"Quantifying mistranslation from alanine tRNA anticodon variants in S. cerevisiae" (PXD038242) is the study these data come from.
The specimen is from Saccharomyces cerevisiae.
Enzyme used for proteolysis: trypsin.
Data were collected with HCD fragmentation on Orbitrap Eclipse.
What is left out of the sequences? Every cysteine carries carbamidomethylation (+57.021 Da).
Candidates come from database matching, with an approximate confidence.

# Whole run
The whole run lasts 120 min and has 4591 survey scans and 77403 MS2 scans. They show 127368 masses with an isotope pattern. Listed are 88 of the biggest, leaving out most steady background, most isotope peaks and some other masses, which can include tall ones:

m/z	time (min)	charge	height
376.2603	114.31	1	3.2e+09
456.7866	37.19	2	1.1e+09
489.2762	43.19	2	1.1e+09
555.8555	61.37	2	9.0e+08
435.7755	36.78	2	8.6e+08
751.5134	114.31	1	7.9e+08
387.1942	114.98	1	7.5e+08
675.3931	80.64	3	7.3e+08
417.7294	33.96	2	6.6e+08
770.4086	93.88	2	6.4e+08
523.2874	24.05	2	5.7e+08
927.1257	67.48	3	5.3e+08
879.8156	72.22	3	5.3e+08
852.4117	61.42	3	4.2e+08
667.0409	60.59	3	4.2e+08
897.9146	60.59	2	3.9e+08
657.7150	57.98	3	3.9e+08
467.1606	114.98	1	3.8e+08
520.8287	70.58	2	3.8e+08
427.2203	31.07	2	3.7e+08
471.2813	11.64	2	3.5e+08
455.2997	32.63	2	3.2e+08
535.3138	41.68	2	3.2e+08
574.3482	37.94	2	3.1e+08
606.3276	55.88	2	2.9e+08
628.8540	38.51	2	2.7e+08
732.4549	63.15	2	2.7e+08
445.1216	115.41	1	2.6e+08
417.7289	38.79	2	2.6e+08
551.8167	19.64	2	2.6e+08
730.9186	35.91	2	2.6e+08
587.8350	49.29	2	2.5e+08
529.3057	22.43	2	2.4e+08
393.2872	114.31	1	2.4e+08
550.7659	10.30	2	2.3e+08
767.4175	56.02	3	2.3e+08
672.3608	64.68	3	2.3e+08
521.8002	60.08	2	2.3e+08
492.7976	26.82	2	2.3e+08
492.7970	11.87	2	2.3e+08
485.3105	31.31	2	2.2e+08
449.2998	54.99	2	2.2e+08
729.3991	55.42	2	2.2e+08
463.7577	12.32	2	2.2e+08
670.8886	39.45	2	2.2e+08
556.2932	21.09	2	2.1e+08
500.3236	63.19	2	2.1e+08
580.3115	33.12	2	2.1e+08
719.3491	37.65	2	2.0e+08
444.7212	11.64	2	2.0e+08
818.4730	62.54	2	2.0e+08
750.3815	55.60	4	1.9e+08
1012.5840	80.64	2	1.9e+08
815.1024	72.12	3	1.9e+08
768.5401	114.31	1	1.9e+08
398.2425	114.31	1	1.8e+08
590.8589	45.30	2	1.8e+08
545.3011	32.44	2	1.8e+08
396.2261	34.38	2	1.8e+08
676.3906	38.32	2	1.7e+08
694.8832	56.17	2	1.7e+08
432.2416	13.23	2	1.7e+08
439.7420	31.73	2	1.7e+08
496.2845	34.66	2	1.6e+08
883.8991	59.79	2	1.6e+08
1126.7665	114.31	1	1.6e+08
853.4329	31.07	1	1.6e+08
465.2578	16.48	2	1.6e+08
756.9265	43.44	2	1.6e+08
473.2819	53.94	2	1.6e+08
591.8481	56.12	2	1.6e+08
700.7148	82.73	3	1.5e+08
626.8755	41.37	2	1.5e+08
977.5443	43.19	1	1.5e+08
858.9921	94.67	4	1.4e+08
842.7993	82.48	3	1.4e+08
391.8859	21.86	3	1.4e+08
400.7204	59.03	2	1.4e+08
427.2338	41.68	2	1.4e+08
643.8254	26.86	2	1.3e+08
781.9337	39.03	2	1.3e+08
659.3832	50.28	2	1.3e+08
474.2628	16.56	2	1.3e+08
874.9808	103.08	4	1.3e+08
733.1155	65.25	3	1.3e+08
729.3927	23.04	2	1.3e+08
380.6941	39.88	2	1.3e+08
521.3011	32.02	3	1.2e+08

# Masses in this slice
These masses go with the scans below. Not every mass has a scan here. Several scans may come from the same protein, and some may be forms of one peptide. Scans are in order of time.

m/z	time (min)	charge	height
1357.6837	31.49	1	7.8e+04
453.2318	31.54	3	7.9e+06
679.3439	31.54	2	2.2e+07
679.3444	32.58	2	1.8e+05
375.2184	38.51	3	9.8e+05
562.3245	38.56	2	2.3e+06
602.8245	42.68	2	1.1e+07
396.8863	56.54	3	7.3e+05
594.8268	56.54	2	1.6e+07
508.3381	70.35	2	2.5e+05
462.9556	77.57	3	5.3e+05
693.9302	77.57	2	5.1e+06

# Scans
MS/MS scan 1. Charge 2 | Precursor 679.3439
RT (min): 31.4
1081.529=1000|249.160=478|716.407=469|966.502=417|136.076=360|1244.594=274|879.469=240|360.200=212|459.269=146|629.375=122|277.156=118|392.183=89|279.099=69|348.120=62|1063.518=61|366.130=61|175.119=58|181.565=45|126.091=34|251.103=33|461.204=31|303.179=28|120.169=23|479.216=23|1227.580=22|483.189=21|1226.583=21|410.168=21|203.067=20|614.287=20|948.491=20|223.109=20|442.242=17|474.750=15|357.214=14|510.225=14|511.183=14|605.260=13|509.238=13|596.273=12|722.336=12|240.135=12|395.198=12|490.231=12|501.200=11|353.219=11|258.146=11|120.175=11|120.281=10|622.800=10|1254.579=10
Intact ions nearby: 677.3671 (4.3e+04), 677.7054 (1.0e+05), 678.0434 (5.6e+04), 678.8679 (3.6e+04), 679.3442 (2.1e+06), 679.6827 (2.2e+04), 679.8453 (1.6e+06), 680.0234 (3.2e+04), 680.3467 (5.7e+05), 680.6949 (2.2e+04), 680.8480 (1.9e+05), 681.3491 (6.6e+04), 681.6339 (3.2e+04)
Best candidate: IYDSYSK[Acetyl]VGQR [99%]
From: Asparagine--tRNA ligase, cytoplasmic (DED81, P38707)
Labelled peaks: 126.09 imm(K(ac)-17), 136.08 imm(Y), 175.12 y1, 203.07 DS internal, 223.11 SY-28 internal, 240.14 SK[Acetyl]-18 internal, 249.16 a2, 251.10 SY internal, 258.15 SK[Acetyl] internal, 277.16 b2, 279.10 YD internal, 303.18 y2, 348.12 YDS-18 internal, 357.21 SK[Acetyl]V internal, 360.20 y3, 366.13 YDS internal, 392.18 b3, 442.24 y4-17, 459.27 y4, 461.20 b4-18, 474.75 y8-18^2, 479.22 b4, 614.29 y10-17^2, 622.80 y10^2, 629.38 y5, 716.41 y6, 879.47 y7, 948.49 y8-18, 966.50 y8, 1063.52 y9-18, 1081.53 y9, 1226.58 y10-18, 1227.58 y10-18 M+1, 1244.59 y10

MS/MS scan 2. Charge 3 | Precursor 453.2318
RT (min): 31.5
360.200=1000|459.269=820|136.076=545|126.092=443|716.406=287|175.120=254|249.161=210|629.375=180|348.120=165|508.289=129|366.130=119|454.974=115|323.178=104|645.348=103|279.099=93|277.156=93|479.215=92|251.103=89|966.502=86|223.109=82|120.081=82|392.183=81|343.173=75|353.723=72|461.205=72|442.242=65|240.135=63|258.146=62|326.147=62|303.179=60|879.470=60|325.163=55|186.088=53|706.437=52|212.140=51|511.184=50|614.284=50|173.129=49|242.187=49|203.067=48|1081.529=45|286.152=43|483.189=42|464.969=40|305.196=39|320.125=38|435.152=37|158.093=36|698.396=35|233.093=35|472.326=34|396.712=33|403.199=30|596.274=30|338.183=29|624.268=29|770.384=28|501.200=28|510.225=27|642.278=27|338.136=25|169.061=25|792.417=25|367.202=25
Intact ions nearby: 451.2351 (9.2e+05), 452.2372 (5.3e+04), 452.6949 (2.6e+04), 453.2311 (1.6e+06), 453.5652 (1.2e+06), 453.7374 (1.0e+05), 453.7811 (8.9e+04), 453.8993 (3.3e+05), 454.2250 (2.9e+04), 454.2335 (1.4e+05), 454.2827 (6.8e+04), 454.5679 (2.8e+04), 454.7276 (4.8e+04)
The same neutral mass as scan 1, in a different charge state and at about the same time. The peaks in common include scan 1's y2, y3, y4, y5, y6, y7, y8 and y9.
Best candidate: IYDSYSK[Acetyl]VGQR [99%]
From: Asparagine--tRNA ligase, cytoplasmic (DED81, P38707)
Labelled peaks: 126.09 imm(K(ac)-17), 136.08 imm(Y), 158.09 y1-17, 175.12 y1, 186.09 GQ internal, 203.07 DS internal, 223.11 SY-28 internal, 233.09 SY-18 internal, 240.14 SK[Acetyl]-18 internal, 249.16 a2, 251.10 SY internal, 258.15 SK[Acetyl] internal, 277.16 b2, 279.10 YD internal, 286.15 y2-17, 303.18 y2, 320.13 SYS-18 internal, 338.14 SYS internal, 343.17 y3-17, 348.12 YDS-18 internal, 360.20 y3, 366.13 YDS internal, 392.18 b3, 442.24 y4-17, 459.27 y4, 461.21 b4-18, 479.22 b4, 614.28 y10-17^2, 624.27 b5-18, 629.38 y5, 642.28 b5, 698.40 y6-18, 716.41 y6, 879.47 y7, 966.50 y8, 1081.53 y9

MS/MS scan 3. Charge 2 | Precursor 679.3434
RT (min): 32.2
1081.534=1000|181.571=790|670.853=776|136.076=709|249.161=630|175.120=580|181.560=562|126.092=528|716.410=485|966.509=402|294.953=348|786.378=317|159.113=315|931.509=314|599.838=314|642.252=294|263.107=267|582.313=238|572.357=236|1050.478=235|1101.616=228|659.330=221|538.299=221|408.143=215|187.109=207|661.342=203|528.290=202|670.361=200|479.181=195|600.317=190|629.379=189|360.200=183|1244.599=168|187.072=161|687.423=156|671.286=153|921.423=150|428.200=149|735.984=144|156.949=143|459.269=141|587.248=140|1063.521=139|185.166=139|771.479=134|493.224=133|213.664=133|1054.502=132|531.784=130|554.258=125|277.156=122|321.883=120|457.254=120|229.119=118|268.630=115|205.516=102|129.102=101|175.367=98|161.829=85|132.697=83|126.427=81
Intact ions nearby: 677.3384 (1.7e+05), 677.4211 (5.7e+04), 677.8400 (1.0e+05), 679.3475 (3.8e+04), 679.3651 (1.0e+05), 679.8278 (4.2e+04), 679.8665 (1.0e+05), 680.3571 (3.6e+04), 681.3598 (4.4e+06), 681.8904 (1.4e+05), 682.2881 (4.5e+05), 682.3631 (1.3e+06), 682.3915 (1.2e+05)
Same precursor as scan 1. Shared peaks include scan 1's y1, y3, y4, y5, y6, y8, y9 and y10.
Best candidate: IYDSYSK[Acetyl]VGQR [99%]
From: Asparagine--tRNA ligase, cytoplasmic (DED81, P38707)
Labelled peaks: 126.09 imm(K(ac)-17), 136.08 imm(Y), 175.12 y1, 249.16 a2, 277.16 b2, 360.20 y3, 459.27 y4, 629.38 y5, 716.41 y6, 966.51 y8, 1063.52 y9-18, 1081.53 y9, 1244.60 y10

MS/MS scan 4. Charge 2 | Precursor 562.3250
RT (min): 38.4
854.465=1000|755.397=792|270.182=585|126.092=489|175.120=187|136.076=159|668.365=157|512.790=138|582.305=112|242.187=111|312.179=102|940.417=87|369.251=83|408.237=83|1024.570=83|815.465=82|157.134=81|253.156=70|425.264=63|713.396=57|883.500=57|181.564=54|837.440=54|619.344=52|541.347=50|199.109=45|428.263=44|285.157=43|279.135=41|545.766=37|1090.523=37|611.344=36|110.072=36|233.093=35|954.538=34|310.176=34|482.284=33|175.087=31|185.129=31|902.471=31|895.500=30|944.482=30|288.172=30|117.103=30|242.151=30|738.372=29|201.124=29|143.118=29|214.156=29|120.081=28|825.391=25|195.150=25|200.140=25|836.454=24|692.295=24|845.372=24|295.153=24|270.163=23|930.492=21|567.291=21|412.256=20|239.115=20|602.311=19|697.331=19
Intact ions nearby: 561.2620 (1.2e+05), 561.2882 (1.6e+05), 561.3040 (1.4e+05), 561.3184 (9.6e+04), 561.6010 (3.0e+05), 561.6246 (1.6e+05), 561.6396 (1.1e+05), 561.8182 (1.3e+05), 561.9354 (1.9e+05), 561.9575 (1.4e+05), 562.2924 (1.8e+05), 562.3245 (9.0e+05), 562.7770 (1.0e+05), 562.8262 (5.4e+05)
Best candidate: VK[Acetyl]VSGWIHR [99%]
From: Asparagine--tRNA ligase, cytoplasmic (DED81, P38707)
Labelled peaks: 110.07 imm(H), 126.09 imm(K(ac)-17), 143.12 imm(K(ac)), 175.12 y1, 242.19 a2, 253.16 b2-17, 270.18 b2, 295.15 y2-17, 312.18 y2, 369.25 b3, 408.24 y3-17, 425.26 y3, 512.79 y8^2, 611.34 y4, 668.37 y5, 738.37 y6-17, 755.40 y6, 836.45 y7-18, 837.44 y7-17, 854.47 y7, 1024.57 y8

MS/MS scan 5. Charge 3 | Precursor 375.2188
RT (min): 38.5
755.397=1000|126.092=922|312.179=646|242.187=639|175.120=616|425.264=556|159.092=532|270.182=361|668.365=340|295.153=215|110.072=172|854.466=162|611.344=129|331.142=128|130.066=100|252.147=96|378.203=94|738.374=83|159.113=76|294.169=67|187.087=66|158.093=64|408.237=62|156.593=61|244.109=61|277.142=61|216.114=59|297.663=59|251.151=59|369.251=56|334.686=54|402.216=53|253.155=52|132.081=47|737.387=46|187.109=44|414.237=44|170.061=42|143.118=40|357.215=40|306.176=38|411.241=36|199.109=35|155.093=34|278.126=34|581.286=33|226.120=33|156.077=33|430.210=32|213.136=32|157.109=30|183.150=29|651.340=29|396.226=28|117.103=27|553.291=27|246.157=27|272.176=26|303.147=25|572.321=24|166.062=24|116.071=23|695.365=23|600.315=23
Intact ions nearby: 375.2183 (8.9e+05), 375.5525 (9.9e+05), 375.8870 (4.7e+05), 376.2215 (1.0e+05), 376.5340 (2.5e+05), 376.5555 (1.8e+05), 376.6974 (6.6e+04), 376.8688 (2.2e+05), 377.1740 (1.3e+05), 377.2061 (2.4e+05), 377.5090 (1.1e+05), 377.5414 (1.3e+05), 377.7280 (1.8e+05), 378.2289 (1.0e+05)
Same neutral mass as scan 4, in a different charge state and at about the same time. The peaks in common include that scan's b3, y1, y2, y3, y4, y5, y6 and y7.
Best candidate: VK[Acetyl]VSGWIHR [95%]
From: Asparagine--tRNA ligase, cytoplasmic (DED81, P38707)
Labelled peaks: 110.07 imm(H), 126.09 imm(K(ac)-17), 143.12 imm(K(ac)), 156.59 y2^2, 157.11 y1-18, 158.09 y1-17, 159.09 imm(W), 159.11 VS-28 internal, 175.12 y1, 187.11 VS internal, 213.14 y3^2, 216.11 GW-28 internal, 242.19 a2, 244.11 GW internal, 251.15 IH internal, 253.16 b2-17, 270.18 b2, 294.17 y2-18, 295.15 y2-17, 297.66 y4-17^2, 306.18 y4^2, 312.18 y2, 331.14 SGW internal, 334.69 y5^2, 357.22 K[Acetyl]VS internal, 369.25 b3, 378.20 y6^2, 408.24 y3-17, 414.24 K[Acetyl]VSG internal, 425.26 y3, 430.21 VSGW internal, 611.34 y4, 651.34 y5-17, 668.37 y5, 737.39 y6-18, 738.37 y6-17, 755.40 y6, 854.47 y7

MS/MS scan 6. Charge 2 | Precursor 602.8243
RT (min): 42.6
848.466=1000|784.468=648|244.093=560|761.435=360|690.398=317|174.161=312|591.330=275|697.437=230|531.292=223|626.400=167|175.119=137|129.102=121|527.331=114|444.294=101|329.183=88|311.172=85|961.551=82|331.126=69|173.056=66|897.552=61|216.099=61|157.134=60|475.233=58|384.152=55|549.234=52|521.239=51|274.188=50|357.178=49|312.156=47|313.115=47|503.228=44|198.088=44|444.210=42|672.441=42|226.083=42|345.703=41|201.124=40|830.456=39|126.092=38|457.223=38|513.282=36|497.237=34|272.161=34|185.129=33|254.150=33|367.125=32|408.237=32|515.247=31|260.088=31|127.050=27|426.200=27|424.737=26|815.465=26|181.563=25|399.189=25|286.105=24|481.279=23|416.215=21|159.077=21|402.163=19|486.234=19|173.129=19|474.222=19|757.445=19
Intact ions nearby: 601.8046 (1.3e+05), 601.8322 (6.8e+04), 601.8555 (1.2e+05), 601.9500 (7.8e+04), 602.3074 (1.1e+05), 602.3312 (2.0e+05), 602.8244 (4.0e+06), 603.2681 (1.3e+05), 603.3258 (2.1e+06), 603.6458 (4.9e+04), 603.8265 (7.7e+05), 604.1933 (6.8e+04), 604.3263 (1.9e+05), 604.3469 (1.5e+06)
Best candidate: GDALSAVM[Oxidation]K[Acetyl]VR [99%]
From: Asparagine--tRNA ligase, cytoplasmic (DED81, P38707)
Labelled peaks: 126.09 imm(K(ac)-17), 157.13 AL-28 internal, 159.08 SA internal, 173.06 b2, 173.13 LS-28 internal, 175.12 y1, 185.13 AL internal, 201.12 LS internal, 216.10 a3, 226.08 b3-18, 244.09 b3, 254.15 ALS-18 internal, 272.16 ALS internal, 274.19 y2, 329.18 a4, 345.70 y5^2, 357.18 b4, 416.22 a5, 424.74 y7^2, 426.20 b5-18, 444.21 b5, 444.29 y3, 457.22 b9-18^2, 481.28 y8^2, 497.24 b6-18, 515.25 b6, 527.33 y4-64, 591.33 y4, 626.40 y5-64, 690.40 y5, 697.44 y6-64, 761.44 y6, 784.47 y7-64, 830.46 y7-18, 848.47 y7, 897.55 y8-64, 961.55 y8

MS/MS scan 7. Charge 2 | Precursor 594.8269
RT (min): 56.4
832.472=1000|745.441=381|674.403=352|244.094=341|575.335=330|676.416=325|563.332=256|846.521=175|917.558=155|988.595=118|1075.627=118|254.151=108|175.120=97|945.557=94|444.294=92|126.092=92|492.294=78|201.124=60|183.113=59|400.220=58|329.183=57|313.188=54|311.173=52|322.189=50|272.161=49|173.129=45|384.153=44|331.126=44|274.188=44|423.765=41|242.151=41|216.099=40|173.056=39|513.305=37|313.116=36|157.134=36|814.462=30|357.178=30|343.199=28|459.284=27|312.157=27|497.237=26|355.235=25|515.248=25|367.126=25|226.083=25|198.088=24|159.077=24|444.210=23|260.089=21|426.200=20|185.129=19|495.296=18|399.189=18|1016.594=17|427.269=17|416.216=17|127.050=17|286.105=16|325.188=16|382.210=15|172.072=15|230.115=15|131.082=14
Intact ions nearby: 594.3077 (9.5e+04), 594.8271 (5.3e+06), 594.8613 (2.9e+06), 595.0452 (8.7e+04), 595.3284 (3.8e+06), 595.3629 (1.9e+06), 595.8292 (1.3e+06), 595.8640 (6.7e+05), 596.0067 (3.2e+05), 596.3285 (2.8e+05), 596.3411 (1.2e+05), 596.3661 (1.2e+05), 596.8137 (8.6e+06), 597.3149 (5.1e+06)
Against scan 6, the neutral mass is about 15.99 Da lighter. Shared peaks include that scan's b2, b3, b4, b5, b6, y1, y2 and y3. Shifted by that mass: that scan's y4 to 575.34, y5 to 674.40, y6 to 745.44, y7 to 832.47, y8 to 945.56.
Best candidate: GDALSAVMK[Acetyl]VR [99%]
From: Asparagine--tRNA ligase, cytoplasmic (DED81, P38707)
Labelled peaks: 126.09 imm(K(ac)-17), 131.08 SA-28 internal, 157.13 AL-28 internal, 159.08 SA internal, 173.06 b2, 173.13 LS-28 internal, 175.12 y1, 183.11 LS-18 internal, 185.13 AL internal, 201.12 LS internal, 216.10 a3, 226.08 b3-18, 244.09 b3, 254.15 ALS-18 internal, 272.16 ALS internal, 274.19 y2, 329.18 a4, 343.20 ALSA internal, 357.18 b4, 416.22 a5, 426.20 b5-18, 427.27 y3-17, 444.21 b5, 444.29 y3, 497.24 b6-18, 515.25 b6, 575.34 y4, 674.40 y5, 745.44 y6, 814.46 y7-18, 832.47 y7, 945.56 y8, 1016.59 y9

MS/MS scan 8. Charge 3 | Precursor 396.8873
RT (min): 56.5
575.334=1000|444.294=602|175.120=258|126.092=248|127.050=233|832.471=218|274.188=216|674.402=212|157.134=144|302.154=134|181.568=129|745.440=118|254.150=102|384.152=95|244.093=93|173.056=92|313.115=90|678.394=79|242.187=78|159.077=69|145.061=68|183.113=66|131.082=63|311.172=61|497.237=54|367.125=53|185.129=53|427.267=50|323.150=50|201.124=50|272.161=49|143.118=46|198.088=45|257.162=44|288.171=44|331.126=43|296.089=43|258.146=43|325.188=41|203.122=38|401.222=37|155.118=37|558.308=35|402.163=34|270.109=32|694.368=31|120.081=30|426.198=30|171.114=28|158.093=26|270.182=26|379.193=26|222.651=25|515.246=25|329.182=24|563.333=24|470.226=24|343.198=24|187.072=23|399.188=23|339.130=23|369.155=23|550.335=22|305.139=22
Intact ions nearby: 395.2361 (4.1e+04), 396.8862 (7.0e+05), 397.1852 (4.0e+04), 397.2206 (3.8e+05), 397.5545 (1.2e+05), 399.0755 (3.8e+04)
Same neutral mass as scan 7, in a different charge state and at about the same time. Shared peaks include that scan's b6, y1, y2, y3, y4, y5, y6 and y7.
Best candidate: GDALSAVMK[Acetyl]VR [99%]
From: Asparagine--tRNA ligase, cytoplasmic (DED81, P38707)
Labelled peaks: 126.09 imm(K(ac)-17), 131.08 SA-28 internal, 143.12 imm(K(ac)), 145.06 a2, 157.13 AL-28 internal, 158.09 y1-17, 159.08 SA internal, 171.11 AV internal, 173.06 b2, 175.12 y1, 183.11 LS-18 internal, 185.13 AL internal, 187.07 DA internal, 201.12 LS internal, 222.65 y3^2, 242.19 K[Acetyl]V-28 internal, 244.09 b3, 254.15 ALS-18 internal, 257.16 y2-17, 258.15 SAV internal, 270.18 K[Acetyl]V internal, 272.16 ALS internal, 274.19 y2, 288.17 y4^2, 302.15 MK[Acetyl] internal, 343.20 ALSA internal, 401.22 VMK[Acetyl] internal, 426.20 b5-18, 427.27 y3-17, 444.29 y3, 497.24 b6-18, 515.25 b6, 558.31 y4-17, 575.33 y4, 674.40 y5, 745.44 y6, 832.47 y7

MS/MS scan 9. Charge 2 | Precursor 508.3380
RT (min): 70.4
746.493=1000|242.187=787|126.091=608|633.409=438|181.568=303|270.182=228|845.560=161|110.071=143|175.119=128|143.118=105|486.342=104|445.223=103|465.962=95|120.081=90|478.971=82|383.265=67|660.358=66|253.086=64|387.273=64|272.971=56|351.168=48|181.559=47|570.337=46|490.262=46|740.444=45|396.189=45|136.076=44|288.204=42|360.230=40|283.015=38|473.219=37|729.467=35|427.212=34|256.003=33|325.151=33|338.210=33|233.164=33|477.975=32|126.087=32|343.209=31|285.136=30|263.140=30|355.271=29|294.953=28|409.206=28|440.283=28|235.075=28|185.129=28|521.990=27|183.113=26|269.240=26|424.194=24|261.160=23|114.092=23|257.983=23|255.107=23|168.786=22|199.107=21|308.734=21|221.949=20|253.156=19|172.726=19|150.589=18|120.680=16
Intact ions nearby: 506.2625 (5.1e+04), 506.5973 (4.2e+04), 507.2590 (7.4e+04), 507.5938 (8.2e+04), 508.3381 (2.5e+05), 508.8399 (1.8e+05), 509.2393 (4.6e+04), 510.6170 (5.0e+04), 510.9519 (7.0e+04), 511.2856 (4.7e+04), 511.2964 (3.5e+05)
Best candidate: K[Acetyl]VIFVVLR [99%]
From: Asparagine--tRNA ligase, cytoplasmic (DED81, P38707)
Labelled peaks: 120.08 imm(F), 126.09 imm(K(ac)-17), 143.12 a1, 175.12 y1, 233.16 IF-28 internal, 242.19 a2, 253.16 b2-17, 261.16 IF internal, 270.18 b2, 288.20 y2, 355.27 a3, 360.23 VIF internal, 383.27 b3, 387.27 y3, 486.34 y4, 633.41 y5, 729.47 y6-17, 746.49 y6, 845.56 y7

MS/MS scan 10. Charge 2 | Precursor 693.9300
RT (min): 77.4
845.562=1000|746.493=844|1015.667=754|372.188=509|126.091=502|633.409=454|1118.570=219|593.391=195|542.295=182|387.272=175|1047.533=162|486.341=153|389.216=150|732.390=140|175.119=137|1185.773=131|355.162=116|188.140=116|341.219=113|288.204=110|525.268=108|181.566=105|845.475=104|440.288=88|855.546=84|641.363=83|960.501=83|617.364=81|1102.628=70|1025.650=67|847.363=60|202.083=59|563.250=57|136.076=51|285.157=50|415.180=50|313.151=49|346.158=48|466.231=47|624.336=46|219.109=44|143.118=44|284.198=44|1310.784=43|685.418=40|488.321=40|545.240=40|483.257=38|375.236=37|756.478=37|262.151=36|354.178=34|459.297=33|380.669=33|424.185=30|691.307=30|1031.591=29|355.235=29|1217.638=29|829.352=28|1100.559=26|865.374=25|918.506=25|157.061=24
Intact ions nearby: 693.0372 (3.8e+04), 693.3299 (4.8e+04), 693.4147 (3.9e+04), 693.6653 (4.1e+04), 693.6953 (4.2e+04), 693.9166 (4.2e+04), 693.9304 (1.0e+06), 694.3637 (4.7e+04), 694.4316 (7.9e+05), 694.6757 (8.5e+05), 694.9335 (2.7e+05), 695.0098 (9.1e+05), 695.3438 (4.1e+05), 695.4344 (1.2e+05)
Against scan 9, the neutral mass is about 371.18 Da heavier. Recurring here: scan 9's y1, y2, y3, y4, y5, y6 and y7. Shifted by that mass: that scan's b2 to 641.36 (b5 here).
Best candidate: SNK[Acetyl]K[Acetyl]VIFVVLR [90%]
From: Asparagine--tRNA ligase, cytoplasmic (DED81, P38707)
Labelled peaks: 126.09 imm(K(ac)-17), 143.12 imm(K(ac)), 175.12 y1, 202.08 b2, 285.16 NK[Acetyl] internal, 288.20 y2, 341.22 K[Acetyl]K[Acetyl] internal, 354.18 b3-18, 355.16 b3-17, 372.19 b3, 387.27 y3, 440.29 K[Acetyl]K[Acetyl]V internal, 459.30 VIFV internal, 486.34 y4, 525.27 b4-17, 542.30 b4, 593.39 y9^2, 624.34 b5-17, 633.41 y5, 641.36 b5, 685.42 parent-17^2, 746.49 y6, 845.56 y7, 1015.67 y8, 1185.77 y9

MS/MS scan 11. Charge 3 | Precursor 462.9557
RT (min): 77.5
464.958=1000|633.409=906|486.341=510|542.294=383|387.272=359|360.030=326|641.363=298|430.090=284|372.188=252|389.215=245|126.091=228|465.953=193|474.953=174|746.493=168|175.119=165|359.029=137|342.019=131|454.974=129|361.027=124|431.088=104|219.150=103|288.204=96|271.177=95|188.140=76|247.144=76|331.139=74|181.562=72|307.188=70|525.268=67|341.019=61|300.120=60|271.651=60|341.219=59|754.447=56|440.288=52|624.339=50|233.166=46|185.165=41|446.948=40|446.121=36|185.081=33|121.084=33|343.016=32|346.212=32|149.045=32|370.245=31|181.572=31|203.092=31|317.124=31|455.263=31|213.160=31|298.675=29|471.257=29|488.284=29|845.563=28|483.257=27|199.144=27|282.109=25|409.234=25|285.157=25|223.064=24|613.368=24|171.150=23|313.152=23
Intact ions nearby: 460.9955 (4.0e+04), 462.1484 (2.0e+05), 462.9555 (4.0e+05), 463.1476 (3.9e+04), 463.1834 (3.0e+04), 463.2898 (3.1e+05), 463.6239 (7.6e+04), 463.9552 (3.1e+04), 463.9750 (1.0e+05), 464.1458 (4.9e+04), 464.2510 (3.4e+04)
Same neutral mass as scan 10, at another charge and at about the same time. Recurring here: scan 10's b5, y1, y2, y3, y4, y5, y6 and y7.
Best candidate: SNK[Acetyl]K[Acetyl]VIFVVLR [75%]; or [Acetyl]-SNKK[Acetyl]VIFVVLR [10%]
These differ only in where the modification sits.
From: Asparagine--tRNA ligase, cytoplasmic (DED81, P38707)
Labelled peaks, assuming the first: 126.09 imm(K(ac)-17), 171.15 VV-28 internal, 175.12 y1, 185.17 VI-28 internal, 199.14 VV internal, 213.16 VI internal, 219.15 FV-28 internal, 247.14 FV internal, 271.18 y2-17, 271.65 b4^2, 285.16 NK[Acetyl] internal, 288.20 y2, 341.22 K[Acetyl]K[Acetyl] internal, 346.21 FVV internal, 370.25 y3-17, 372.19 b3, 387.27 y3, 440.29 K[Acetyl]K[Acetyl]V internal, 455.26 NK[Acetyl]K[Acetyl] internal, 486.34 y4, 525.27 b4-17, 542.29 b4, 613.37 a5, 624.34 b5-17, 633.41 y5, 641.36 b5, 746.49 y6, 754.45 b6, 845.56 y7

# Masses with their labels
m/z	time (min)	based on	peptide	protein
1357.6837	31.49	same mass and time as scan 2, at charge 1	IYDSYSK[Acetyl]VGQR	DED81
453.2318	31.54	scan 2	IYDSYSK[Acetyl]VGQR	DED81
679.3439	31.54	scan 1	IYDSYSK[Acetyl]VGQR	DED81
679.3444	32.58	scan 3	IYDSYSK[Acetyl]VGQR	DED81
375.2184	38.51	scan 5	VK[Acetyl]VSGWIHR	DED81
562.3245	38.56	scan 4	VK[Acetyl]VSGWIHR	DED81
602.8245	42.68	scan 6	GDALSAVM[Oxidation]K[Acetyl]VR	DED81
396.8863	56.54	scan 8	GDALSAVMK[Acetyl]VR	DED81
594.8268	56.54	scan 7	GDALSAVMK[Acetyl]VR	DED81
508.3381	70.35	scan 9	K[Acetyl]VIFVVLR	DED81
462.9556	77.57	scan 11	SNK[Acetyl]K[Acetyl]VIFVVLR (site uncertain)	DED81
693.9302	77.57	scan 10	SNK[Acetyl]K[Acetyl]VIFVVLR	DED81

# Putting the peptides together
- Scans 1, 2, 3, 4, 5, 6, 7, 8, 9, 10 and 11: 5 peptides of Asparagine--tRNA ligase, cytoplasmic (DED81, P38707). These scans cover residues 121-140, 143-153 and 244-254 of its 554 residues.